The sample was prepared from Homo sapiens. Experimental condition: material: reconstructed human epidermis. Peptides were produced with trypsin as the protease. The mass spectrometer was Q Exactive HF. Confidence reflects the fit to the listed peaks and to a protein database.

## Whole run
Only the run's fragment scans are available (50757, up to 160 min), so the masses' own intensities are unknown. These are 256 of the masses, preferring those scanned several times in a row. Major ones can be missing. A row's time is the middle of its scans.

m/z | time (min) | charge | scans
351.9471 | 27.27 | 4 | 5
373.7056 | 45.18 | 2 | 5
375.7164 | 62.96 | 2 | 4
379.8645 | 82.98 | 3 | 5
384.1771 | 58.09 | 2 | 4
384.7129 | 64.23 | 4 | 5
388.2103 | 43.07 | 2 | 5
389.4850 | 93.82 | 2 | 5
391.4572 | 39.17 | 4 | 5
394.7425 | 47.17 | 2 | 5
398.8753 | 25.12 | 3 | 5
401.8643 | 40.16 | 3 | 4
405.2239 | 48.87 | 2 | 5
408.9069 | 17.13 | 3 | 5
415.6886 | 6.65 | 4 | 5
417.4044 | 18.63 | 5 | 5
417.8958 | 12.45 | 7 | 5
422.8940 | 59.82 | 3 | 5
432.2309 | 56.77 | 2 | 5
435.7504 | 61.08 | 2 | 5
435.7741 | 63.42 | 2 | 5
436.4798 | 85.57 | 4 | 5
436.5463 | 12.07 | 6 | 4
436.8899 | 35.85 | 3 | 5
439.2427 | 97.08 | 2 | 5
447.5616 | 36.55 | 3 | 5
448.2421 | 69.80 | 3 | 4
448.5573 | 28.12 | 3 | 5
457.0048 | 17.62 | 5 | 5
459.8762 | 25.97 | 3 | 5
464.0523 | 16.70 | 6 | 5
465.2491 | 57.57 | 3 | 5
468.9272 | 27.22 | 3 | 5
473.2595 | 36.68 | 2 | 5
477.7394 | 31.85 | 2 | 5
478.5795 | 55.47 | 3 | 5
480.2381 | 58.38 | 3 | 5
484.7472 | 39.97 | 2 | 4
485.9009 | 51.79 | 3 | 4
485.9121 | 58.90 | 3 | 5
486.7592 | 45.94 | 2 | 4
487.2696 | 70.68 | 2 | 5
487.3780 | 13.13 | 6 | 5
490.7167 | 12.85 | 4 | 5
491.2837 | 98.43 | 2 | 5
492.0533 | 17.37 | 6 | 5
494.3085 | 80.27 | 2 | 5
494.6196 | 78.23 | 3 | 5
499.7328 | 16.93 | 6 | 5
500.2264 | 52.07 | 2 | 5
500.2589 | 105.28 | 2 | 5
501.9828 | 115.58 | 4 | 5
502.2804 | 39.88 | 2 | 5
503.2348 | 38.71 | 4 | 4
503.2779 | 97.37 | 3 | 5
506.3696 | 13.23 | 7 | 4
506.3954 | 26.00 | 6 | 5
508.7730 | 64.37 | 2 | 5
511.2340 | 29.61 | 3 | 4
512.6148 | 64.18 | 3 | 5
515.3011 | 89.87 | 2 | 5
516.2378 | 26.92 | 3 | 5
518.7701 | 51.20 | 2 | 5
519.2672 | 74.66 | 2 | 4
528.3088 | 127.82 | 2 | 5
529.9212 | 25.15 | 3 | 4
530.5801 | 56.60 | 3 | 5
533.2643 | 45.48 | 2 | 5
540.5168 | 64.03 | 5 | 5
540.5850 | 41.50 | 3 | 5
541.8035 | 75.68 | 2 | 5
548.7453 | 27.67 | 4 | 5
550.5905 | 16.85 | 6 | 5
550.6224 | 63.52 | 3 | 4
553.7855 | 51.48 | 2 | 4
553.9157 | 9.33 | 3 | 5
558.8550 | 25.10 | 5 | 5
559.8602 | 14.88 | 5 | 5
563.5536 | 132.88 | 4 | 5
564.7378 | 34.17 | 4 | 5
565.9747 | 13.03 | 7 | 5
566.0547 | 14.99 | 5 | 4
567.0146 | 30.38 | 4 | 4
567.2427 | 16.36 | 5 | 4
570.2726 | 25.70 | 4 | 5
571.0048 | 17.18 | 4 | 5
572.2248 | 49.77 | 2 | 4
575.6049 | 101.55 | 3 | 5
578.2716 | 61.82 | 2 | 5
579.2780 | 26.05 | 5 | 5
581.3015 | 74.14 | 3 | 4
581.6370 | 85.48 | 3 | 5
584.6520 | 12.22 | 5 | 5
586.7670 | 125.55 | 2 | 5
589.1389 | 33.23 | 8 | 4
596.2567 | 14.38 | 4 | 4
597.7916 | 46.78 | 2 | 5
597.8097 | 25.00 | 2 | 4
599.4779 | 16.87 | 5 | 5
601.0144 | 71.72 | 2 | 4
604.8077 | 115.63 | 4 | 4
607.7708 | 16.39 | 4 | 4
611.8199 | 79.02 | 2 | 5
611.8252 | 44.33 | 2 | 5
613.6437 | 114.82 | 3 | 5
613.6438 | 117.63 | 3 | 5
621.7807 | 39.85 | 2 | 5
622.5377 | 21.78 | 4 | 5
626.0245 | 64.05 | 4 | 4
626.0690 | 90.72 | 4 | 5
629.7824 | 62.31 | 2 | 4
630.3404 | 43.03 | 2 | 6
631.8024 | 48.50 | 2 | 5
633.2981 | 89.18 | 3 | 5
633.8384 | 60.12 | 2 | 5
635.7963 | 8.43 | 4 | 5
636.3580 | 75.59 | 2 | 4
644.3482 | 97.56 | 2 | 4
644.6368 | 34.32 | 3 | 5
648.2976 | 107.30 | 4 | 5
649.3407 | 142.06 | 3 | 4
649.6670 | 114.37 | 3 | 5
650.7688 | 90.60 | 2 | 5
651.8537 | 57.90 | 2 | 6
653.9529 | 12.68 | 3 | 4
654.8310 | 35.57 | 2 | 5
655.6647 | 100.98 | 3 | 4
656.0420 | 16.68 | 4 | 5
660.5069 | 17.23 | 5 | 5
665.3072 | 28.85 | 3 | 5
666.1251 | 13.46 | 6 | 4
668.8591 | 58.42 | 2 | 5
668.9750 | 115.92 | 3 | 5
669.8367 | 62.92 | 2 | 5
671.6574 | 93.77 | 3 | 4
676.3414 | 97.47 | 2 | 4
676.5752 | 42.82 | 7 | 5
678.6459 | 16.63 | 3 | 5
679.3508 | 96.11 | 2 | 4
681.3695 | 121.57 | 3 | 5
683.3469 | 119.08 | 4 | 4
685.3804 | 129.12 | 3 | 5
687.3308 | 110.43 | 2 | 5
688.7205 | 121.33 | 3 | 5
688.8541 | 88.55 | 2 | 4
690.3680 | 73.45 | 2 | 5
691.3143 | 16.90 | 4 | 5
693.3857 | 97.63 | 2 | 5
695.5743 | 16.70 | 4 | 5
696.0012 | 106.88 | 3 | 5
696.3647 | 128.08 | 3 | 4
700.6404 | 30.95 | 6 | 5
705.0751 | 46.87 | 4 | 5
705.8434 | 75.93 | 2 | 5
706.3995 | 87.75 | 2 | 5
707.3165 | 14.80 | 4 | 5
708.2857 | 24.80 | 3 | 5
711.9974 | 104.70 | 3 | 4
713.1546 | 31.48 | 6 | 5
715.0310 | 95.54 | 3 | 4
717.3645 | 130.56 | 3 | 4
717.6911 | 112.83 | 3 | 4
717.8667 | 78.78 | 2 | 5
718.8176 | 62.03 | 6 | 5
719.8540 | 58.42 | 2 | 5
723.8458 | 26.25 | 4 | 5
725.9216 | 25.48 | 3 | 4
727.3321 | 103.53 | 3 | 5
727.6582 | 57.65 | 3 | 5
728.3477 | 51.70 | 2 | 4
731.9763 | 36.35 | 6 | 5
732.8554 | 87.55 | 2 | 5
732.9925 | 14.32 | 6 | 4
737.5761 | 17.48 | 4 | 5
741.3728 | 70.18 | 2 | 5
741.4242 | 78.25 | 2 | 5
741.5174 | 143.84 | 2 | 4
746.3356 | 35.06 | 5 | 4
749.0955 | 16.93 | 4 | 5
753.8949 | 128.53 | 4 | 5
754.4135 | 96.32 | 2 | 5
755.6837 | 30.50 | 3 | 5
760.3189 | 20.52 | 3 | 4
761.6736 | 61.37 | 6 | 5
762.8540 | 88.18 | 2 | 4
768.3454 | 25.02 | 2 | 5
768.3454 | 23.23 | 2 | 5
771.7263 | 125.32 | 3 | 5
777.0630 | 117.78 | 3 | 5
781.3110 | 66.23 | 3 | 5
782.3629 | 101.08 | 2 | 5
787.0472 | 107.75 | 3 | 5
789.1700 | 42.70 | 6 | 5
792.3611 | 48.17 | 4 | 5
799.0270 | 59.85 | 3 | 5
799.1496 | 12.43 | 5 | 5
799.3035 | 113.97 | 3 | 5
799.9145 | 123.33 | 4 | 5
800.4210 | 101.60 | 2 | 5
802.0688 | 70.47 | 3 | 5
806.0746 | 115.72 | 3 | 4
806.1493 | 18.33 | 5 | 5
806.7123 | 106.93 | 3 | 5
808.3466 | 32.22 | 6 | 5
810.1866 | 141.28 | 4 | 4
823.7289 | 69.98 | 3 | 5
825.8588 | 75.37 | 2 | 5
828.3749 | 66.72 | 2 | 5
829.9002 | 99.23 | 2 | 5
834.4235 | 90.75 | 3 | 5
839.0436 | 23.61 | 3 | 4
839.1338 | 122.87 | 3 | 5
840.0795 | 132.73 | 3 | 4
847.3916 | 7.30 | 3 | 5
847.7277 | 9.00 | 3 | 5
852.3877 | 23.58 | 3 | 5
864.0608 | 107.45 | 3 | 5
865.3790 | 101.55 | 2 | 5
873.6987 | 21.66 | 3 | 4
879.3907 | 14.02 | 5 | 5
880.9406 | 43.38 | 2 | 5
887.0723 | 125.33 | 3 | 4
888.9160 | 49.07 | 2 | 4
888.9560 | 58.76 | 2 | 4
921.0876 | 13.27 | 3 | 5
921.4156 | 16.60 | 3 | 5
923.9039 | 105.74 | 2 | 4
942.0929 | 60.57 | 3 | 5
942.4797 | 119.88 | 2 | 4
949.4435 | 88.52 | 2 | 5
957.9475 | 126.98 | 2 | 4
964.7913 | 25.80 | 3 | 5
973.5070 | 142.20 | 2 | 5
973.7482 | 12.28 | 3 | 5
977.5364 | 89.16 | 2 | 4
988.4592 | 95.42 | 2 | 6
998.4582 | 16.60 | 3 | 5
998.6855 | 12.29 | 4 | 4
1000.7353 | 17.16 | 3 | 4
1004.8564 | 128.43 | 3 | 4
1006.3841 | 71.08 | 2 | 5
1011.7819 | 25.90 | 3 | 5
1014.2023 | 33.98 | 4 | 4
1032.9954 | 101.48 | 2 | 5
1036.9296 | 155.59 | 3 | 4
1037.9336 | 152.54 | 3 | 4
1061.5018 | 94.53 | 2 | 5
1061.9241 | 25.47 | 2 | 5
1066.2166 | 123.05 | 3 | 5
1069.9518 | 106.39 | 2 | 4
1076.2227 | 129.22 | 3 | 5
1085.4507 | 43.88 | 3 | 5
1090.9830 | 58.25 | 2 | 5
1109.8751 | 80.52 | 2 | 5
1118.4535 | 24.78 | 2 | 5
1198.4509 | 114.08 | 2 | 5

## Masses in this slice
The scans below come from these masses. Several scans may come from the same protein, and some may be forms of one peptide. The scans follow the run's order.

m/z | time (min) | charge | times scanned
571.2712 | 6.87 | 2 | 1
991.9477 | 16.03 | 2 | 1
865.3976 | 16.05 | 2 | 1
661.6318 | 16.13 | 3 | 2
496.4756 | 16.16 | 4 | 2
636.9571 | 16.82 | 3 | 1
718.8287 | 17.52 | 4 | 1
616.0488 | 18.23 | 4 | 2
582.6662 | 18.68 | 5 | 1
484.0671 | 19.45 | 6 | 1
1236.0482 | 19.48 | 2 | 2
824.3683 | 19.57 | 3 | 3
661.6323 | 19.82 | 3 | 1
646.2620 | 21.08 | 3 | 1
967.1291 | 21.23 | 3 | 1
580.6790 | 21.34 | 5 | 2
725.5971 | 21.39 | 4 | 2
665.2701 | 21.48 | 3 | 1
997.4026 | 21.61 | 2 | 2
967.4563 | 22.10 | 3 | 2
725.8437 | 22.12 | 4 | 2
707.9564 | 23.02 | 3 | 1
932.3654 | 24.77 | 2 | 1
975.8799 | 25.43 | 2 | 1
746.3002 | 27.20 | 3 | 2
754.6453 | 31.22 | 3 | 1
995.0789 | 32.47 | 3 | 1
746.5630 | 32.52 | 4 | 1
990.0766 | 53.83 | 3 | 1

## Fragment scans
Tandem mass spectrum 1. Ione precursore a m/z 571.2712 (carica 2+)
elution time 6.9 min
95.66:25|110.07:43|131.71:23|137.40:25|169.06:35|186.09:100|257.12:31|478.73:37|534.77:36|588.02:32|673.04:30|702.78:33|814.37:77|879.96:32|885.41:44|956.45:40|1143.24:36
Marked peaks:
mz,ion
814.37,y7+
885.41,y8+
956.45,y9+
478.73,y9++
186.09,b2+
257.12,b3+
169.06,b2-NH3+
110.07,imm H
Proposed sequence: GQAASSHEQAR (90%)
Source protein: Filaggrin (FLG, P20930)

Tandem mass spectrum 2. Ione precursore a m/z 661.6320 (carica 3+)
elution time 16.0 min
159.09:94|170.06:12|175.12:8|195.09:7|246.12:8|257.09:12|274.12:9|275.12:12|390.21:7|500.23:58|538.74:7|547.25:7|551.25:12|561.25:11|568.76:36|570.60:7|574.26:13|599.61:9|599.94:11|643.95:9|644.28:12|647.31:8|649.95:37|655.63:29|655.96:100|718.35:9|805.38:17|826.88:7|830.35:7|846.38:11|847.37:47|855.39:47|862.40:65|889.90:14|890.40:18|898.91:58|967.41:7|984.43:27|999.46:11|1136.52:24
Marked peaks:
mz,ion
175.12,y1+
390.21,y3+
647.31,y5+
718.35,y6+
805.38,y7+
862.40,y8+
999.46,y9+
500.23,y9++
1136.52,y10+
568.76,y10++
826.88,y15++
855.39,y16++
570.60,y16+++
898.91,y17++
599.61,y17+++
274.12,b2+
847.37,b8+
984.43,b9+
561.25,b10++
846.38,y16-H2O++
889.90,y17-H2O++
890.40,y17-NH3++
830.35,b8-NH3+
967.41,b9-NH3+
246.12,a2+
655.63,precursor-H2O+++
655.96,precursor-NH3+++
195.09,HG internal
275.12,HH internal
159.09,imm W
599.94,y17+++ iso1
Proposed sequence: WSGSASRN[+0.9840]HHGSAQEQSR (80%); else WSGSASR[+0.9840]NHHGSAQEQSR (15%)
Too few site-determining ions to place the modification firmly.
Source protein: Filaggrin (FLG, P20930)

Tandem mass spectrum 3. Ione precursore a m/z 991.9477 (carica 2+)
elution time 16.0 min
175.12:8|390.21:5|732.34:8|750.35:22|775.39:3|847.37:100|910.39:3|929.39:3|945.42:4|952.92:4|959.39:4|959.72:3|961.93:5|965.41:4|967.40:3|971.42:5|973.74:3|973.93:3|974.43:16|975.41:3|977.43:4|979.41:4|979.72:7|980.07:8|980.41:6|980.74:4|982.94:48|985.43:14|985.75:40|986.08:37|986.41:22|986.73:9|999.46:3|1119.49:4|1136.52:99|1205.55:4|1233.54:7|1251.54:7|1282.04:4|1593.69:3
Marked peaks:
mz,ion
175.12,y1+
390.21,y3+
999.46,y9+
1136.52,y10+
1251.54,y11+
732.34,b7+
847.37,b8+
1593.69,b15+
1119.49,y10-NH3+
1233.54,y11-H2O+
967.40,b9-NH3+
982.94,precursor-H2O++
Proposed sequence: WSGSASRN[+0.9840]HHGSAQEQSR (65%)
Source protein: Filaggrin (FLG, P20930), if the peptide is right

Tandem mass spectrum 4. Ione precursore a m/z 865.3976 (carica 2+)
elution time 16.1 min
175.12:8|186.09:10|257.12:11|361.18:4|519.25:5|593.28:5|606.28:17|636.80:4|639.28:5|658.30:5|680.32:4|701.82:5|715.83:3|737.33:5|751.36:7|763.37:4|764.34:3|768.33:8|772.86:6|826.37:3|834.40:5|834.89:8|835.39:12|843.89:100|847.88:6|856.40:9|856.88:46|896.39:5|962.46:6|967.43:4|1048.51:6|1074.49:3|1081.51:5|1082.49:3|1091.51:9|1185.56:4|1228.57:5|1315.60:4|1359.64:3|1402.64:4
Relative to scan 1, the neutral mass is about 588.25 Da heavier. Shared peaks include that scan's b2+ and b3+. Shifted by that mass, divided by the ion's charge: scan 1's y7+ to 1402.64 (y13+ here), y9++ to 772.86 (y15++ here).
Marked peaks:
mz,ion
175.12,y1+
361.18,y3+
519.25,y5+
606.28,y6+
763.37,y7+
834.40,y8+
962.46,y9+
1091.51,y10+
1228.57,y11+
1315.60,y12+
658.30,y12++
1402.64,y13+
701.82,y13++
737.33,y14++
772.86,y15++
186.09,b2+
257.12,b3+
639.28,b7+
768.33,b8+
896.39,b9+
967.43,b10+
1074.49,y10-NH3+
764.34,y15-NH3++
856.40,precursor-H2O++
856.88,precursor-NH3++
Proposed sequence: GQAASSHEQAR[+0.9840]SSAGER (90%)
Source protein: Filaggrin (FLG, P20930)

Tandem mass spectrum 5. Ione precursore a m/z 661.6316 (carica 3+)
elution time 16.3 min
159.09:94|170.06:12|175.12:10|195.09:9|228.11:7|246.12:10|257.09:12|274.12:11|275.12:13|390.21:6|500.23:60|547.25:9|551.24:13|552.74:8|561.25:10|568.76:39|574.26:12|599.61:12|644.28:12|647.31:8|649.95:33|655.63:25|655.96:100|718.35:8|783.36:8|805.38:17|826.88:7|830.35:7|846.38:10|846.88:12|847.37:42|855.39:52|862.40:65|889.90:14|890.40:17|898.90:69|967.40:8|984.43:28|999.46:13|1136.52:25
Marked peaks:
mz,ion
175.12,y1+
390.21,y3+
647.31,y5+
718.35,y6+
805.38,y7+
862.40,y8+
999.46,y9+
500.23,y9++
1136.52,y10+
568.76,y10++
783.36,y14++
826.88,y15++
855.39,y16++
898.90,y17++
599.61,y17+++
274.12,b2+
847.37,b8+
984.43,b9+
561.25,b10++
846.38,y16-H2O++
889.90,y17-H2O++
890.40,y17-NH3++
830.35,b8-NH3+
967.40,b9-NH3+
552.74,b10-NH3++
246.12,a2+
655.63,precursor-H2O+++
655.96,precursor-NH3+++
195.09,HG internal
275.12,HH internal
159.09,imm W
846.88,y16-H2O++ iso1
Proposed sequence: WSGSASRN[+0.9840]HHGSAQEQSR (80%); else WSGSASR[+0.9840]NHHGSAQEQSR (20%)
Too few site-determining ions to place the modification firmly.
Source protein: Filaggrin (FLG, P20930)

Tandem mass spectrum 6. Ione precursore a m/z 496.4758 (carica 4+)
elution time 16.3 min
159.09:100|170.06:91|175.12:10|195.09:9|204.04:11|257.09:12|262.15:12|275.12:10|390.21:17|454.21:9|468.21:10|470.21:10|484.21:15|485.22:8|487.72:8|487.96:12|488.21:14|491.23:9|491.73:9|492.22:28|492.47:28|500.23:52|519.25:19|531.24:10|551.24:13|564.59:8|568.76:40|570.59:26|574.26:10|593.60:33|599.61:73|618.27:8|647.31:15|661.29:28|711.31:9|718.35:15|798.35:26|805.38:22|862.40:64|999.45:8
Marked peaks:
mz,ion
175.12,y1+
262.15,y2+
390.21,y3+
519.25,y4+
647.31,y5+
718.35,y6+
805.38,y7+
862.40,y8+
999.45,y9+
500.23,y9++
568.76,y10++
570.59,y16+++
599.61,y17+++
491.23,y9-H2O++
484.21,b9-NH3++
492.22,precursor-NH3++++
195.09,HG internal
275.12,HH internal
159.09,imm W
491.73,y9-H2O++ iso1
492.47,precursor-NH3++++ iso1
Proposed sequence: WSGSASR[+0.9840]NHHGSAQEQSR (65%); else WSGSASRN[+0.9840]HHGSAQEQSR (30%)
Too few site-determining ions to place the modification firmly.
Source protein: Filaggrin (FLG, P20930)

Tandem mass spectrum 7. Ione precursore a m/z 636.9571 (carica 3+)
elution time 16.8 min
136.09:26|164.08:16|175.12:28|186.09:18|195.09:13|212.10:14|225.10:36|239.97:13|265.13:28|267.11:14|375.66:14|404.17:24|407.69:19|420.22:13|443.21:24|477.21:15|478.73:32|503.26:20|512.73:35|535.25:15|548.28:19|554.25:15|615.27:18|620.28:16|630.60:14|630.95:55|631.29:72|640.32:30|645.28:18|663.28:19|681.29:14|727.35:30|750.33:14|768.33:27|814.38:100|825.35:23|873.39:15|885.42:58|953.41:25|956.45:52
Relative to scan 1, this peptide measures about 767.32 Da heavier. Recurring here: scan 1's y7+, y8+, y9+ and y9++. Moved by the same mass: that scan's b2+ to 953.41 (b9+ here).
Marked peaks:
mz,ion
175.12,y1+
503.26,y4+
640.32,y5+
727.35,y6+
814.38,y7+
407.69,y7++
885.42,y8+
443.21,y8++
956.45,y9+
478.73,y9++
873.39,y17++
164.08,b1+
265.13,b2+
681.29,b6+
768.33,b7+
825.35,b8+
953.41,b9+
477.21,b9++
512.73,b10++
663.28,b6-H2O+
375.66,b7-H2O++
404.17,b8-H2O++
136.09,a1+
630.95,precursor-H2O+++
631.29,precursor-NH3+++
186.09,GQ internal
225.10,SH internal
267.11,HE internal
Proposed sequence: [+26.0157]-HTQNSSSGQAASSHEQAR (85%)
Source protein: Filaggrin (FLG, P20930)

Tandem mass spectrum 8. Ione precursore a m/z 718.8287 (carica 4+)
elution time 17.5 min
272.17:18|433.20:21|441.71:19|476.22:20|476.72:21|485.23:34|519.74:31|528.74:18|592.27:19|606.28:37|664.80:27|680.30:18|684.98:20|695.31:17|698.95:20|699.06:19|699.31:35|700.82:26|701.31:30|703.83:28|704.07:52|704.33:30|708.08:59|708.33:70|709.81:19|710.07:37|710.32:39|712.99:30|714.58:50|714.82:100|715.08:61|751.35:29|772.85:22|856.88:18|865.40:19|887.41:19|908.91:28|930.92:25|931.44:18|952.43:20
Marked peaks:
mz,ion
606.28,y6+
772.85,y15++
865.40,y17++
908.91,y18++
952.43,y19++
441.71,b8++
485.23,b9++
528.74,b10++
664.80,b13++
856.88,y17-NH3++
751.35,b7-NH3+
433.20,b8-NH3++
476.22,b9-H2O++
476.72,b9-NH3++
519.74,b10-H2O++
714.58,precursor-NH3++++
Proposed sequence: SGTRHTQNSSSGQAASSHEQ[+0.9840]ARSSAGER (40%); else SGTRHTQNSSSGQAASSHEQAR[+0.9840]SSAGER (10%)
Too few site-determining ions to place the modification firmly.
Source protein: Filaggrin (FLG, P20930), if the peptide is right

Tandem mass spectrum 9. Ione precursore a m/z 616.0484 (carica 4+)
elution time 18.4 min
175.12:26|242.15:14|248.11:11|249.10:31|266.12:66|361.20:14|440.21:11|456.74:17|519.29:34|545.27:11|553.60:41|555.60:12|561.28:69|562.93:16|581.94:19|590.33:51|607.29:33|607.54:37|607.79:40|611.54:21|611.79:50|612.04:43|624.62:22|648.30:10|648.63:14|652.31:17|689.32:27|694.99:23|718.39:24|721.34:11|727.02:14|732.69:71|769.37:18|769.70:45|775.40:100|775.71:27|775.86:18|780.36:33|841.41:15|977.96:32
Marked peaks:
mz,ion
175.12,y1+
519.29,y5+
590.33,y6+
718.39,y7+
456.74,y9++
607.79,y13++
841.41,y17++
561.28,y17+++
977.96,y20++
652.31,y20+++
694.99,y21+++
732.69,y22+++
266.12,b2+
780.36,b7+
562.93,b16+++
581.94,b17+++
624.62,b18+++
648.30,b19+++
248.11,b2-H2O+
249.10,b2-NH3+
361.20,b3-H2O+
611.54,precursor-H2O++++
611.79,precursor-NH3++++
242.15,QL internal
612.04,precursor-NH3++++ iso1
648.63,b19+++ iso1
Proposed sequence: HQLQSADSSRHSGTGHGQASSAVR (90%)
Source protein: Filaggrin (FLG, P20930)

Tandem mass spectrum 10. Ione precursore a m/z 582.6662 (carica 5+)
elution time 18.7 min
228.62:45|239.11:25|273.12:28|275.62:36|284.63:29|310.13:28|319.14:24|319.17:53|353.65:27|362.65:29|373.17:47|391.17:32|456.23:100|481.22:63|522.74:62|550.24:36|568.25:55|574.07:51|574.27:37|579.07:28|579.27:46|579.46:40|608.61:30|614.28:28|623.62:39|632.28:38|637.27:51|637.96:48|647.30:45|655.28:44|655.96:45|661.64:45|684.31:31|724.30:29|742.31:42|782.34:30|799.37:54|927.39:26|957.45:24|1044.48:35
Marked peaks:
mz,ion
319.17,y3+
456.23,y4+
228.62,y4++
239.11,b2+
481.22,b4+
568.25,b5+
284.63,b5++
655.28,b6+
742.31,b7+
927.39,b9+
550.24,b5-H2O+
275.62,b5-H2O++
637.27,b6-H2O+
319.14,b6-H2O++
724.30,b7-H2O+
362.65,b7-H2O++
391.17,b8-H2O++
273.12,SGQ internal
Proposed sequence: HTQNSSSGQAASSHEQ[+0.9840]ARSSAGERHGSR selected as M+1 (60%); else HTQNSSSGQAASSHEQARSSAGERHGSR selected as M+2 (20%); else HTQNSSSGQ[+0.9840]AASSHEQARSSAGERHGSR selected as M+1 (5%)
A deamidated peptide is hard to tell from a heavier isotope of the unmodified one.
Source protein: Filaggrin (FLG, P20930)

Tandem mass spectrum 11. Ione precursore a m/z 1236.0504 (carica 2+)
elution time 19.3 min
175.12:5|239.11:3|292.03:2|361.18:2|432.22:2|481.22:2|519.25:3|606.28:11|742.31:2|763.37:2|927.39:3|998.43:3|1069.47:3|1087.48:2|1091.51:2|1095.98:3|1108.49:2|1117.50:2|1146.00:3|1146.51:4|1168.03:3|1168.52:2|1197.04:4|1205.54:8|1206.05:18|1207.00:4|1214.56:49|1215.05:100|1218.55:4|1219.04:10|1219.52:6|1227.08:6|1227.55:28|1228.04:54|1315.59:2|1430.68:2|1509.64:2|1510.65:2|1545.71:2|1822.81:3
Against scan 4, the neutral mass is about 741.31 Da heavier. Recurring here: scan 4's y1+, y3+, y5+, y6+, y7+, y10+ and y12+. Moved by the same mass: that scan's b2+ to 927.39 (b9+ here), b3+ to 998.43 (b10+ here), b8+ to 1509.64 (b15+ here).
Marked peaks:
mz,ion
175.12,y1+
361.18,y3+
432.22,y4+
519.25,y5+
606.28,y6+
763.37,y7+
1091.51,y10+
1315.59,y12+
239.11,b2+
481.22,b4+
742.31,b7+
927.39,b9+
998.43,b10+
1069.47,b11+
1509.64,b15+
1108.49,y22-NH3++
1227.55,precursor-NH3++
1510.65,b15+ iso1
Proposed sequence: HTQNSSSGQAASSHEQAR[+0.9840]SSAGER (85%)
Source protein: Filaggrin (FLG, P20930)

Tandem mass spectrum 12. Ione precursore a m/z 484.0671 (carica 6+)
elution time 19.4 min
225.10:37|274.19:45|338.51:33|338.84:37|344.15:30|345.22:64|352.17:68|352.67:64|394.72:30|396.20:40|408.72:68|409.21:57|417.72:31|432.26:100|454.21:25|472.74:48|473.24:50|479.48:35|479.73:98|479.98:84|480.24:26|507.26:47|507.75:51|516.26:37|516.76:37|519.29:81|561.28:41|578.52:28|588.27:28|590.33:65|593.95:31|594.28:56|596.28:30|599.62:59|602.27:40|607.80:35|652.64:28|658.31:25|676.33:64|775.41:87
Compared with scan 9, this peptide measures about 438.19 Da heavier. Recurring here: that scan's y5+, y6+ and y13++.
Marked peaks:
mz,ion
274.19,y2+
345.22,y3+
432.26,y4+
519.29,y5+
590.33,y6+
775.41,y8+
607.80,y13++
676.33,y14++
652.64,y20+++
352.17,b6++
408.72,b7++
472.74,b8++
516.26,b9++
507.26,b9-H2O++
507.75,b9-NH3++
225.10,HS internal
473.24,b8++ iso1
Proposed sequence: HGSRHQLQSADSSR[+0.9840]HSGTGHGQASSAVR (80%)
Source protein: Filaggrin (FLG, P20930), if the peptide is right

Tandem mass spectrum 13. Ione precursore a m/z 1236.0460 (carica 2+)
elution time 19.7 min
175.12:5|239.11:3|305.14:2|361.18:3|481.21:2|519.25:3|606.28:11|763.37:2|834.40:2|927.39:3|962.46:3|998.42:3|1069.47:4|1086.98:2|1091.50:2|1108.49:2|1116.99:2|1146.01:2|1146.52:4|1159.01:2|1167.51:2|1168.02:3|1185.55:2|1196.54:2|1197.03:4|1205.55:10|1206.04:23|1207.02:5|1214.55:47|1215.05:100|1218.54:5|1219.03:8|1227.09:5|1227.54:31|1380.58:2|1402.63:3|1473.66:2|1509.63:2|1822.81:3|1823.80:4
Same precursor as scan 11 and at about the same time. Recurring here: scan 11's b11+, b15+, y1+, y3+, y5+, y6+, y7+ and y10+.
Marked peaks:
mz,ion
175.12,y1+
361.18,y3+
519.25,y5+
606.28,y6+
763.37,y7+
834.40,y8+
962.46,y9+
1091.50,y10+
1402.63,y13+
1473.66,y14+
1116.99,y22++
1167.51,y23++
239.11,b2+
481.21,b4+
927.39,b9+
998.42,b10+
1069.47,b11+
1380.58,b14+
1509.63,b15+
1108.49,y22-NH3++
1159.01,y23-NH3++
1227.54,precursor-NH3++
1168.02,y23++ iso1
Proposed sequence: HTQNSSSGQAASSHEQAR[+0.9840]SSAGER (90%)
Source protein: Filaggrin (FLG, P20930)

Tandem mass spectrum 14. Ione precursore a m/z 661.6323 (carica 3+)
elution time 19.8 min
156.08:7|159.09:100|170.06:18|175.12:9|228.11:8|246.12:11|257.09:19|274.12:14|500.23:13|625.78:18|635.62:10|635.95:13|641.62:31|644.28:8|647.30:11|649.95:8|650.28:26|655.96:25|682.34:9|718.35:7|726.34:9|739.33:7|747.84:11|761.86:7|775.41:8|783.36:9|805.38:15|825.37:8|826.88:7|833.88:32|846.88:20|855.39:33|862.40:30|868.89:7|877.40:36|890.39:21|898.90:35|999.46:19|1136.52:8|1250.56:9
Marked peaks:
mz,ion
175.12,y1+
718.35,y6+
805.38,y7+
862.40,y8+
999.46,y9+
500.23,y9++
1136.52,y10+
1250.56,y11+
625.78,y11++
747.84,y13++
783.36,y14++
826.88,y15++
855.39,y16++
898.90,y17++
274.12,b2+
739.33,y13-NH3++
846.88,y16-NH3++
890.39,y17-NH3++
246.12,a2+
655.96,precursor-NH3+++
159.09,imm W
Proposed sequence: WSGSASR[+0.9840]NHHGSAQEQSR (90%)
Source protein: Filaggrin (FLG, P20930)

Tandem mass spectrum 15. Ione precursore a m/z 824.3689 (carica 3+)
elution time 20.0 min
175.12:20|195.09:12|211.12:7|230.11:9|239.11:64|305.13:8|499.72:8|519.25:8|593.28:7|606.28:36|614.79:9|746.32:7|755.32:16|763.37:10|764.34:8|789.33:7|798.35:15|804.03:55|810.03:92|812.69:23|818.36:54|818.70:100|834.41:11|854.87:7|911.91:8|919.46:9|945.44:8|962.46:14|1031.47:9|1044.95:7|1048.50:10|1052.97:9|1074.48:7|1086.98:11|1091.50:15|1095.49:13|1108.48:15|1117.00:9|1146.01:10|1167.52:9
Same neutral mass as scan 11, in a different charge state. Recurring here: scan 11's b2+, y1+, y5+, y6+, y7+ and y10+.
Marked peaks:
mz,ion
175.12,y1+
519.25,y5+
606.28,y6+
763.37,y7+
834.41,y8+
962.46,y9+
1091.50,y10+
614.79,y11++
1052.97,y21++
1117.00,y22++
1167.52,y23++
239.11,b2+
499.72,b10++
755.32,b15++
854.87,b17++
945.44,y9-NH3+
1074.48,y10-NH3+
764.34,y15-NH3++
1108.48,y22-NH3++
746.32,b15-H2O++
211.12,a2+
818.36,precursor-H2O+++
818.70,precursor-NH3+++
230.11,TQ internal
Proposed sequence: HTQNSSSGQAASSHEQAR[+0.9840]SSAGER (90%)
Source protein: Filaggrin (FLG, P20930)

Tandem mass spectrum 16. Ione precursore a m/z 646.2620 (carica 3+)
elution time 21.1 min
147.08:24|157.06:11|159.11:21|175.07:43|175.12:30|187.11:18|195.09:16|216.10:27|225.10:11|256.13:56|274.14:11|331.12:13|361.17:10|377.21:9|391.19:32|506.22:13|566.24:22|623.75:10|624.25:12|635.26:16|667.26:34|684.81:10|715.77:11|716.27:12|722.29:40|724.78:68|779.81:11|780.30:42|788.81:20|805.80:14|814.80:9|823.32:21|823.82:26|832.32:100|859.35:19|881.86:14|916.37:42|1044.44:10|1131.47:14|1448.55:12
Marked peaks:
mz,ion
175.12,y1+
391.19,y3+
506.22,y4+
635.26,y5+
722.29,y6+
859.35,y7+
916.37,y8+
1044.44,y9+
1131.47,y10+
566.24,y10++
623.75,y11++
667.26,y12++
1448.55,y13+
724.78,y13++
788.81,y14++
832.32,y15++
881.86,y16++
175.07,b2+
274.14,b3+
361.17,b4+
715.77,y13-H2O++
716.27,y13-NH3++
779.81,y14-H2O++
780.30,y14-NH3++
823.32,y15-H2O++
157.06,b2-H2O+
256.13,b3-H2O+
147.08,a2+
159.11,SV-CO internal
187.11,SV internal
195.09,GH internal
216.10,SQ internal
225.10,HS internal
331.12,SQD internal
624.25,y11++ iso1
823.82,y15-H2O++ iso1
Proposed sequence: SSVSQDSDSQGHSEDSER (99%)
Source protein: Filaggrin (FLG, P20930)

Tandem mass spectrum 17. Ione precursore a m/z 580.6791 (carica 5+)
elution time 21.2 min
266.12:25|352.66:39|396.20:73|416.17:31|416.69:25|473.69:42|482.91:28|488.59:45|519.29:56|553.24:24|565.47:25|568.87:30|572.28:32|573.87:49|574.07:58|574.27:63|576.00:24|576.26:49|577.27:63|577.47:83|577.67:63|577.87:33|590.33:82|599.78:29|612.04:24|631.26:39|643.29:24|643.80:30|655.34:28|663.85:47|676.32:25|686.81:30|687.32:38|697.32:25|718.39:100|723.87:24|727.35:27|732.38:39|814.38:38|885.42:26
Marked peaks:
mz,ion
519.29,y5+
590.33,y6+
718.39,y7+
676.32,y14++
576.26,b5+
352.66,b6++
577.27,precursor-NH3^5
577.47,precursor-NH3^5 iso1
577.67,precursor-NH3^5 iso2
577.87,precursor-NH3^5 iso3
Proposed sequence: HGSR[+0.9840]HQLQSADSSRHSGTGHGQASSAVR (30%)
Source protein: Filaggrin (FLG, P20930), if the peptide is right

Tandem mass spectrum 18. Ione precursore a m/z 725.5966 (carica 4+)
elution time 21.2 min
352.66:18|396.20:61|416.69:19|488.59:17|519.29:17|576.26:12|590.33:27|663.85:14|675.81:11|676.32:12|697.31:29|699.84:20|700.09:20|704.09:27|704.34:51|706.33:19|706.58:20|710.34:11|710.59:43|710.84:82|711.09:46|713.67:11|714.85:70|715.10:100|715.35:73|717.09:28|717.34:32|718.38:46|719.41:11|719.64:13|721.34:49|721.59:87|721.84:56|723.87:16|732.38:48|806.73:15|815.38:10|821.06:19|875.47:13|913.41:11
Marked peaks:
mz,ion
519.29,y5+
590.33,y6+
718.38,y7+
821.06,y24+++
576.26,b5+
352.66,b6++
721.34,precursor-NH3++++
721.59,precursor-NH3++++ iso1
721.84,precursor-NH3++++ iso2
Proposed sequence: HGSR[+0.9840]HQLQSADSSRHSGTGHGQASSAVR (35%)
Source protein: Filaggrin (FLG, P20930), if the peptide is right

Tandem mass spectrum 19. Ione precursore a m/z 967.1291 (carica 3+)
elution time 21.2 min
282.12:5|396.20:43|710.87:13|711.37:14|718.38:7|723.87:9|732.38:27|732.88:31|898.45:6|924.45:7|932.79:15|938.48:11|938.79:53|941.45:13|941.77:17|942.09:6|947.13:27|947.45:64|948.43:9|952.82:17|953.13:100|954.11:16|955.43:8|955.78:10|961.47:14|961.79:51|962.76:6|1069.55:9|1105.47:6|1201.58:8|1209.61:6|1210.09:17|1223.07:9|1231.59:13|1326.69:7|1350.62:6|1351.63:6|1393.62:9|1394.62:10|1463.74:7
Marked peaks:
mz,ion
718.38,y7+
1351.63,y14+
282.12,b3+
Proposed sequence: HGSRHQLQSADSSRHSGTGHGQASSAVR selected as M+1 (30%)
Source protein: Filaggrin (FLG, P20930), if the peptide is right

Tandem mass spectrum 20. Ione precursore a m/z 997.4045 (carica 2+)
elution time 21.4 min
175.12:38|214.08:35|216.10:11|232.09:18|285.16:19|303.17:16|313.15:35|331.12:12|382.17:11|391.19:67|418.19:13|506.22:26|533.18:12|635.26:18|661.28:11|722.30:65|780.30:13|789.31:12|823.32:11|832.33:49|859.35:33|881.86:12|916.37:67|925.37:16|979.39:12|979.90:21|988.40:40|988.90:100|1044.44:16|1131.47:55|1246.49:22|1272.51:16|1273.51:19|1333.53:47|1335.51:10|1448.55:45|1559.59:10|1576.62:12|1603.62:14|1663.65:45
Compared with scan 16, this peptide measures about 57.03 Da heavier. Recurring here: scan 16's y6+, y7+, y8+, y9+, y10+, y13+, y15++ and y16++. Moved by the same mass: that scan's b4+ to 418.19 (b5+ here).
Marked peaks:
mz,ion
175.12,y1+
391.19,y3+
506.22,y4+
635.26,y5+
722.30,y6+
859.35,y7+
916.37,y8+
1044.44,y9+
1131.47,y10+
1246.49,y11+
1333.53,y12+
1448.55,y13+
1576.62,y14+
1663.65,y15+
832.33,y15++
881.86,y16++
925.37,y17++
232.09,b3+
418.19,b5+
661.28,b7+
1272.51,b13+
1603.62,b16+
1559.59,y14-NH3+
780.30,y14-NH3++
823.32,y15-H2O++
214.08,b3-H2O+
313.15,b4-H2O+
988.40,precursor-H2O++
988.90,precursor-NH3++
216.10,SQ internal
331.12,SQD internal
1273.51,b13+ iso1
Proposed sequence: GSSVSQDSDSQGHSEDSER (99%)
Source protein: Filaggrin (FLG, P20930)

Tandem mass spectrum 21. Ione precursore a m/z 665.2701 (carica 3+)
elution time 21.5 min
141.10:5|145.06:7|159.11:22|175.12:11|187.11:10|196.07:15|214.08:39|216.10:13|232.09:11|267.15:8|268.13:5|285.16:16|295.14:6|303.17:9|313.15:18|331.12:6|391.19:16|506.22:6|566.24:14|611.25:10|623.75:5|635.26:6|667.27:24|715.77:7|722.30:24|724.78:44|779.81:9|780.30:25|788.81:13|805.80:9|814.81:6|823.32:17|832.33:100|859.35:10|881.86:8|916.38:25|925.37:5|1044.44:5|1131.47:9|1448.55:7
Same neutral mass as scan 20, in a different charge state and at about the same time. The peaks in common include that scan's y7+, y8+, y9+, y10+, y13+, y15++, y16++ and y17++.
Marked peaks:
mz,ion
175.12,y1+
391.19,y3+
506.22,y4+
635.26,y5+
722.30,y6+
859.35,y7+
916.38,y8+
1044.44,y9+
1131.47,y10+
566.24,y10++
623.75,y11++
667.27,y12++
1448.55,y13+
724.78,y13++
788.81,y14++
832.33,y15++
881.86,y16++
925.37,y17++
145.06,b2+
232.09,b3+
715.77,y13-H2O++
779.81,y14-H2O++
780.30,y14-NH3++
823.32,y15-H2O++
214.08,b3-H2O+
313.15,b4-H2O+
159.11,SV-CO internal
187.11,SV internal
216.10,SQ internal
331.12,SQD internal
Proposed sequence: GSSVSQDSDSQGHSEDSER (99%)
Source protein: Filaggrin (FLG, P20930)

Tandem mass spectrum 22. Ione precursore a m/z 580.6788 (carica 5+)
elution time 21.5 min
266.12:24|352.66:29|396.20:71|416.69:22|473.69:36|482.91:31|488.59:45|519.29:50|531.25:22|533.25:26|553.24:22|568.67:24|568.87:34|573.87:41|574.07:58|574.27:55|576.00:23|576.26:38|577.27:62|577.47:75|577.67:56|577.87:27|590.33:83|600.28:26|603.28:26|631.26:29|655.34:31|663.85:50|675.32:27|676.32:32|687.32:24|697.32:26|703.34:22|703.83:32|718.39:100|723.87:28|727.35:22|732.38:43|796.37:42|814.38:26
Marked peaks:
mz,ion
519.29,y5+
590.33,y6+
718.39,y7+
676.32,y14++
703.34,b6+
577.27,precursor-NH3^5
577.47,precursor-NH3^5 iso1
577.67,precursor-NH3^5 iso2
577.87,precursor-NH3^5 iso3
Proposed sequence: HGSRHQLQ[+0.9840]SADSSRHSGTGHGQASSAVR (35%); else HGSRHQLQSADSSRHSGTGHGQASSAVR selected as M+1 (10%); else HGSRHQ[+0.9840]LQSADSSRHSGTGHGQASSAVR (10%); else HGSRHQLQSADSSRHSGTGHGQ[+0.9840]ASSAVR (5%)
A deamidated peptide is hard to tell from a heavier isotope of the unmodified one.
Source protein: Filaggrin (FLG, P20930), if the peptide is right

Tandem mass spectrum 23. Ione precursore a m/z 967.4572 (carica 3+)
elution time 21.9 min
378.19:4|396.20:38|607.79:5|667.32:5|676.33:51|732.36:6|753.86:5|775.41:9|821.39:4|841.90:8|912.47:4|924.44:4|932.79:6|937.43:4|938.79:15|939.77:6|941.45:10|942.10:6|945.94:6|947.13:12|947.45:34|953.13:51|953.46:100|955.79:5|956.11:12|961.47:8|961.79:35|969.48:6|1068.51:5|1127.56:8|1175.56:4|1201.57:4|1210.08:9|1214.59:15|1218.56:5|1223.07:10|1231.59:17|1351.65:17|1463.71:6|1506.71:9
Marked peaks:
mz,ion
775.41,y8+
912.47,y9+
969.48,y10+
1127.56,y12+
1214.59,y13+
607.79,y13++
1351.65,y14+
676.33,y14++
1231.59,y24++
1218.56,b11+
667.32,y14-H2O++
1223.07,y24-NH3++
Proposed sequence: HGSRHQLQ[+0.9840]SADSSRHSGTGHGQASSAVR selected as M+1 (45%); else HGSRHQ[+0.9840]LQSADSSRHSGTGHGQASSAVR selected as M+1 (40%)
Source protein: Filaggrin (FLG, P20930)

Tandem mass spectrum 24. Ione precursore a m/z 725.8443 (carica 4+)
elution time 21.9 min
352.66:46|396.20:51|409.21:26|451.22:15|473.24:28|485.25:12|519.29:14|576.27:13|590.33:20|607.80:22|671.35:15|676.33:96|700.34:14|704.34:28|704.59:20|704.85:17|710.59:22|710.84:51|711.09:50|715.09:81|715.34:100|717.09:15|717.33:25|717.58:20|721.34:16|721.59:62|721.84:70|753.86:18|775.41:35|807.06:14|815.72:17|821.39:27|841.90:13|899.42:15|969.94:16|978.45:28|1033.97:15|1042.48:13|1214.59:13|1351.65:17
Marked peaks:
mz,ion
519.29,y5+
590.33,y6+
775.41,y8+
485.25,y10++
1214.59,y13+
607.80,y13++
1351.65,y14+
676.33,y14++
451.22,y14+++
821.39,y24+++
352.66,b6++
409.21,b7++
473.24,b8++
721.34,precursor-NH3++++
721.59,precursor-NH3++++ iso1
721.84,precursor-NH3++++ iso2
Proposed sequence: HGSRHQ[+0.9840]LQSADSSRHSGTGHGQASSAVR selected as M+1 (85%)
Source protein: Filaggrin (FLG, P20930)

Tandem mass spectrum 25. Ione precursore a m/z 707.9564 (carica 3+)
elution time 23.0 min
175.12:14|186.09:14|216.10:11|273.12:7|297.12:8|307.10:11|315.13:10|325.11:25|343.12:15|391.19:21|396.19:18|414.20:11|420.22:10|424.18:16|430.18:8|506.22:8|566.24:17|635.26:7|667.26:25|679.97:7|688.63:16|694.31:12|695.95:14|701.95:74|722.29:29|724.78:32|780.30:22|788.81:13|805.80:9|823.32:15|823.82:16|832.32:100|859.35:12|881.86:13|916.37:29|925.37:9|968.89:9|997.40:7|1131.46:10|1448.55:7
Against scan 20, this peptide measures about 128.05 Da heavier. The peaks in common include that scan's y6+, y7+, y8+, y10+, y13+, y15++, y16++ and y17++.
Marked peaks:
mz,ion
175.12,y1+
391.19,y3+
506.22,y4+
635.26,y5+
722.29,y6+
859.35,y7+
430.18,y7++
916.37,y8+
1131.46,y10+
566.24,y10++
667.26,y12++
1448.55,y13+
724.78,y13++
788.81,y14++
832.32,y15++
881.86,y16++
925.37,y17++
968.89,y18++
997.40,y19++
186.09,b2+
273.12,b3+
780.30,y14-NH3++
823.32,y15-H2O++
823.82,y15-NH3++
343.12,b4-NH3+
701.95,precursor-H2O+++
216.10,SQ internal
Proposed sequence: QGSSVSQDSDSQGHSEDSER (99%)
Source protein: Filaggrin (FLG, P20930)

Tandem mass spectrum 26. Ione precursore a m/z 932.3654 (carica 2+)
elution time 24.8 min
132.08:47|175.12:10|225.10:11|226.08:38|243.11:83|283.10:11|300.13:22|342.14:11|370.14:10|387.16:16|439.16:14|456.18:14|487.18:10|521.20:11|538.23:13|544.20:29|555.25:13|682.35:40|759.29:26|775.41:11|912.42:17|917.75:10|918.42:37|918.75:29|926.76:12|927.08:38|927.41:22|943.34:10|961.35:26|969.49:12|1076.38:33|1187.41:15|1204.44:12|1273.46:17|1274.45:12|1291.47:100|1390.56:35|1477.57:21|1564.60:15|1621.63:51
Marked peaks:
mz,ion
487.18,y4+
544.20,y5+
759.29,y7+
961.35,y9+
1076.38,y10+
1204.44,y11+
1291.47,y12+
1477.57,y14+
1564.60,y15+
1621.63,y16+
243.11,b2+
300.13,b3+
387.16,b4+
943.34,y9-H2O+
1187.41,y11-NH3+
1273.46,y12-H2O+
1274.45,y12-NH3+
225.10,b2-H2O+
226.08,b2-NH3+
283.10,b3-NH3+
370.14,b4-NH3+
456.18,b5-H2O+
555.25,b6-H2O+
Proposed sequence: NQGSSVSQDSDSQGHSED (99%)
Source protein: Filaggrin (FLG, P20930)

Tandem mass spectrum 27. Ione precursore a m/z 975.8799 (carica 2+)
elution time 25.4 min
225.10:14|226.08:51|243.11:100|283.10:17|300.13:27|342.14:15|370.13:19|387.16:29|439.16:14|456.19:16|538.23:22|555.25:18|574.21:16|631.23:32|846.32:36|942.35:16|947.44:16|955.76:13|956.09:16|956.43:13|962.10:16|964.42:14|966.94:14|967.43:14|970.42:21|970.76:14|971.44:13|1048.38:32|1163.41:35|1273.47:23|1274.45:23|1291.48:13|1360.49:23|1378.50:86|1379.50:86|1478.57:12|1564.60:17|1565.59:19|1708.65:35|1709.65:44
Compared with scan 26, the neutral mass is about 87.03 Da heavier. The peaks in common include that scan's b2+, b3+ and b4+. Moved by the same mass: that scan's y4+ to 574.21 (y5+ here), y5+ to 631.23 (y6+ here), y7+ to 846.32 (y8+ here), y9+ to 1048.38 (y10+ here), y10+ to 1163.41 (y11+ here).
Marked peaks:
mz,ion
574.21,y5+
631.23,y6+
846.32,y8+
1048.38,y10+
1163.41,y11+
1291.48,y12+
1378.50,y13+
1564.60,y15+
1708.65,y17+
243.11,b2+
300.13,b3+
387.16,b4+
1273.47,y12-H2O+
1274.45,y12-NH3+
1360.49,y13-H2O+
225.10,b2-H2O+
226.08,b2-NH3+
283.10,b3-NH3+
370.13,b4-NH3+
456.19,b5-H2O+
555.25,b6-H2O+
1379.50,y13+ iso1
1565.59,y15+ iso1
1709.65,y17+ iso1
Proposed sequence: NQGSSVSQDSDSQGHSEDS (99%)
Source protein: Filaggrin (FLG, P20930)

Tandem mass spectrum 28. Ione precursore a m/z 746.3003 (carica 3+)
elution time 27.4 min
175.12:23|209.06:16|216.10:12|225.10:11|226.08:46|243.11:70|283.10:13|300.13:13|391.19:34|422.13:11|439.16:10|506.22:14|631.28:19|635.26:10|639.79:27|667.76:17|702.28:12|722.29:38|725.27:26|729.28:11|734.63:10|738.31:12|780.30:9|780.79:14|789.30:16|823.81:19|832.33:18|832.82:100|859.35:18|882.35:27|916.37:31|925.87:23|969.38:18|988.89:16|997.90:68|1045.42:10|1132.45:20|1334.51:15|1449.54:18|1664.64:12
Against scan 25, this peptide measures about 115.03 Da heavier. Shared peaks include scan 25's y1+, y3+, y4+, y5+, y6+, y7+ and y8+.
Marked peaks:
mz,ion
175.12,y1+
391.19,y3+
506.22,y4+
635.26,y5+
722.29,y6+
859.35,y7+
916.37,y8+
1045.42,y9+
1132.45,y10+
1334.51,y12+
667.76,y12++
1449.54,y13+
725.27,y13++
789.30,y14++
1664.64,y15+
832.82,y15++
882.35,y16++
925.87,y17++
969.38,y18++
997.90,y19++
243.11,b2+
300.13,b3+
780.30,y14-H2O++
780.79,y14-NH3++
823.81,y15-H2O++
988.89,y19-H2O++
225.10,b2-H2O+
226.08,b2-NH3+
283.10,b3-NH3+
216.10,SQ internal
Proposed sequence: NQGSSVSQDSDSQ[+0.9840]GHSEDSER (99%)
Source protein: Filaggrin (FLG, P20930)

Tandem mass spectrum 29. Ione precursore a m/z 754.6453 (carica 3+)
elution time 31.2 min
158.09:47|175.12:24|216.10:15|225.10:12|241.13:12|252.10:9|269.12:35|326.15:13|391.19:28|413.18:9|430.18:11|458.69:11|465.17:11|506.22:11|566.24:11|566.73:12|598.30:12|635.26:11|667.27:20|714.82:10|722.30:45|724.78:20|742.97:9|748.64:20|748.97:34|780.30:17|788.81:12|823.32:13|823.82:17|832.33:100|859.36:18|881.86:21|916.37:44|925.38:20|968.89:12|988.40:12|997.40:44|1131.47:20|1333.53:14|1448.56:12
Against scan 28, this peptide measures about 25.04 Da heavier. The peaks in common include that scan's y1+, y3+, y4+, y5+, y6+, y7+ and y8+.
Marked peaks:
mz,ion
175.12,y1+
391.19,y3+
506.22,y4+
635.26,y5+
722.30,y6+
859.36,y7+
430.18,y7++
916.37,y8+
458.69,y8++
566.24,y10++
1333.53,y12+
667.27,y12++
1448.56,y13+
724.78,y13++
788.81,y14++
832.33,y15++
881.86,y16++
925.38,y17++
968.89,y18++
997.40,y19++
269.12,b2+
326.15,b3+
413.18,b4+
158.09,y1-NH3+
780.30,y14-NH3++
823.32,y15-H2O++
823.82,y15-NH3++
988.40,y19-H2O++
252.10,b2-NH3+
241.13,a2+
748.64,precursor-H2O+++
748.97,precursor-NH3+++
1131.47,precursor++
216.10,SQ internal
225.10,HS internal
566.73,y10++ iso1
Proposed sequence: [+26.0157]-NQGSSVSQDSDSQGHSEDSER (85%)
Source protein: Filaggrin (FLG, P20930)

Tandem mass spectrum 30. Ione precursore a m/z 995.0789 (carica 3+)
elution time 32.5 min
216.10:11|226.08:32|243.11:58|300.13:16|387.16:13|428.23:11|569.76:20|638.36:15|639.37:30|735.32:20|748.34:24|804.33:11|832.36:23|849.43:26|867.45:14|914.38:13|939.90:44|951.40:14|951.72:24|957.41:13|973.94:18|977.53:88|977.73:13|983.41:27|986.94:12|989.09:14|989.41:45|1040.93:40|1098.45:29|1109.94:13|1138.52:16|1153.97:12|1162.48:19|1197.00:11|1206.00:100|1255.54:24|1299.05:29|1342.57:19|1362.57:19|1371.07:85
Marked peaks:
mz,ion
1138.52,y10+
569.76,y10++
735.32,y13++
832.36,y15++
939.90,y17++
1040.93,y19++
1098.45,y20++
1162.48,y21++
1206.00,y22++
1255.54,y23++
1299.05,y24++
1342.57,y25++
1371.07,y26++
914.38,y26+++
243.11,b2+
300.13,b3+
387.16,b4+
748.34,y7-H2O+
1153.97,y21-NH3++
1197.00,y22-H2O++
1362.57,y26-NH3++
226.08,b2-NH3+
989.09,precursor-H2O+++
989.41,precursor-NH3+++
216.10,SQ internal
Proposed sequence: NQGSSVSQDSDSQGHSEDSERW[+15.9949]SGSASR (35%)
Source protein: Filaggrin (FLG, P20930), if the peptide is right

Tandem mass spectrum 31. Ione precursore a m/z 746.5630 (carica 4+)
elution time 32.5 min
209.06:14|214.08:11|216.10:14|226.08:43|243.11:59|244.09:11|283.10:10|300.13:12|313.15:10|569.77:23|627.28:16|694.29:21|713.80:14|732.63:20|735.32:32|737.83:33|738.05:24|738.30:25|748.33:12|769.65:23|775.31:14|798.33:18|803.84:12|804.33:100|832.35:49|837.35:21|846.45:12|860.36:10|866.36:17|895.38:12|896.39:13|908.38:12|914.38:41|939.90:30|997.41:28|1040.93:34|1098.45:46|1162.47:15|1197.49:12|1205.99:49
Compared with scan 28, this peptide measures about 746.34 Da heavier. The peaks in common include that scan's b2+ and b3+. Moved by the same mass, divided by the ion's charge: that scan's y12++ to 1040.93 (y19++ here), y13++ to 1098.45 (y20++ here), y14++ to 1162.47 (y21++ here), y15++ to 1205.99 (y22++ here).
Marked peaks:
mz,ion
569.77,y10++
627.28,y11++
735.32,y13++
803.84,y14++
832.35,y15++
896.39,y16++
939.90,y17++
997.41,y18++
1040.93,y19++
694.29,y19+++
1098.45,y20++
732.63,y20+++
1162.47,y21++
775.31,y21+++
1205.99,y22++
804.33,y22+++
837.35,y23+++
866.36,y24+++
895.38,y25+++
914.38,y26+++
243.11,b2+
300.13,b3+
748.33,y7-H2O+
1197.49,y22-NH3++
226.08,b2-NH3+
283.10,b3-NH3+
216.10,SQ internal
244.09,QD internal
Proposed sequence: NQGSSVSQDSDSQGHSEDSERW[+15.9949]SGSASR (65%)
Source protein: Filaggrin (FLG, P20930), if the peptide is right

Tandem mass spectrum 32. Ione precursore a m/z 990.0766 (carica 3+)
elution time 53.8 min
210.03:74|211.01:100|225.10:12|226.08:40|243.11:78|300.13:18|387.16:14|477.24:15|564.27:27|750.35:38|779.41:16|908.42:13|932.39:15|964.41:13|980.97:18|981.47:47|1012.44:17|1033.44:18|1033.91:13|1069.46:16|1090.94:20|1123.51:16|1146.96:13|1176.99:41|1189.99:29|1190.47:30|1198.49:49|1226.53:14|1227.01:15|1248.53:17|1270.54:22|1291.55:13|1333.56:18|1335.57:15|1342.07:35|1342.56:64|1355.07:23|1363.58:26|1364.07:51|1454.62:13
Marked peaks:
mz,ion
477.24,y5+
564.27,y6+
750.35,y7+
1123.51,y10+
1454.62,y13+
932.39,y17++
1033.44,y19++
1090.94,y20++
1198.49,y22++
1291.55,y24++
1363.58,y26++
243.11,b2+
300.13,b3+
387.16,b4+
1189.99,y22-NH3++
1355.07,y26-NH3++
225.10,b2-H2O+
226.08,b2-NH3+
Proposed sequence: NQGSSVSQDSDSQGHSEDSER[+0.9840]WSGSASR (40%)
Source protein: Filaggrin (FLG, P20930), if the peptide is right

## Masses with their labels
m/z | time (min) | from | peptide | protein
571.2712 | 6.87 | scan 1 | GQAASSHEQAR | FLG
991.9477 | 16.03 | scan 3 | WSGSASRN[+0.9840]HHGSAQEQSR (uncertain) | FLG, if the peptide is right
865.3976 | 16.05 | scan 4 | GQAASSHEQAR[+0.9840]SSAGER | FLG
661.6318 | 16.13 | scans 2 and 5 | WSGSASRN[+0.9840]HHGSAQEQSR (site uncertain) | FLG
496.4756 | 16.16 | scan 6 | WSGSASR[+0.9840]NHHGSAQEQSR (site uncertain) | FLG
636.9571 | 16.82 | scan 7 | [+26.0157]-HTQNSSSGQAASSHEQAR | FLG
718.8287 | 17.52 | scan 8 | SGTRHTQNSSSGQAASSHEQ[+0.9840]ARSSAGER (only a guess) | FLG, if the peptide is right
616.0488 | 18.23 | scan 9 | HQLQSADSSRHSGTGHGQASSAVR | FLG
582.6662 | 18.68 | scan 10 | HTQNSSSGQAASSHEQ[+0.9840]ARSSAGERHGSR selected as M+1 (uncertain) | FLG
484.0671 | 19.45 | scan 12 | HGSRHQLQSADSSR[+0.9840]HSGTGHGQASSAVR (uncertain) | FLG, if the peptide is right
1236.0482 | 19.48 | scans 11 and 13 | HTQNSSSGQAASSHEQAR[+0.9840]SSAGER | FLG
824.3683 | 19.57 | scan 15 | HTQNSSSGQAASSHEQAR[+0.9840]SSAGER | FLG
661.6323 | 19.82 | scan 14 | WSGSASR[+0.9840]NHHGSAQEQSR | FLG
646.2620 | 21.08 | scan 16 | SSVSQDSDSQGHSEDSER | FLG
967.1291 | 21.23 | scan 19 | HGSRHQLQSADSSRHSGTGHGQASSAVR selected as M+1 (only a guess) | FLG, if the peptide is right
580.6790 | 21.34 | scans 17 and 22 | HGSRHQLQ[+0.9840]SADSSRHSGTGHGQASSAVR (only a guess) | FLG, if the peptide is right
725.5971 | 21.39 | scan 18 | HGSR[+0.9840]HQLQSADSSRHSGTGHGQASSAVR (only a guess) | FLG, if the peptide is right
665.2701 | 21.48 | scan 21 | GSSVSQDSDSQGHSEDSER | FLG
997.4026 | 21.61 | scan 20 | GSSVSQDSDSQGHSEDSER | FLG
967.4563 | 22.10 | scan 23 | HGSRHQLQ[+0.9840]SADSSRHSGTGHGQASSAVR selected as M+1 (uncertain) | FLG
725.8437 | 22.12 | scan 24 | HGSRHQ[+0.9840]LQSADSSRHSGTGHGQASSAVR selected as M+1 | FLG
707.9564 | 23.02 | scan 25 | QGSSVSQDSDSQGHSEDSER | FLG
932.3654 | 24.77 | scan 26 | NQGSSVSQDSDSQGHSED | FLG
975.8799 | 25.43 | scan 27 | NQGSSVSQDSDSQGHSEDS | FLG
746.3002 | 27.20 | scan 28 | NQGSSVSQDSDSQ[+0.9840]GHSEDSER | FLG
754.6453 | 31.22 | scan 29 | [+26.0157]-NQGSSVSQDSDSQGHSEDSER | FLG
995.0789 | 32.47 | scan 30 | NQGSSVSQDSDSQGHSEDSERW[+15.9949]SGSASR (only a guess) | FLG, if the peptide is right
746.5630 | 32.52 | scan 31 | NQGSSVSQDSDSQGHSEDSERW[+15.9949]SGSASR (uncertain) | FLG, if the peptide is right
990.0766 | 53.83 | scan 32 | NQGSSVSQDSDSQGHSEDSER[+0.9840]WSGSASR (only a guess) | FLG, if the peptide is right

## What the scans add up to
- Scans 1, 2, 4, 5, 6, 7, 9, 10, 11, 13, 14, 15, 16, 20, 21, 23, 24, 25, 26, 27, 28 and 29: 14 peptides of Filaggrin (FLG, P20930). These scans cover residues 616-654 and 684-735 of its 4061 residues. Scans 3, 8, 12, 17, 18, 19, 22, 30, 31 and 32 may belong here too.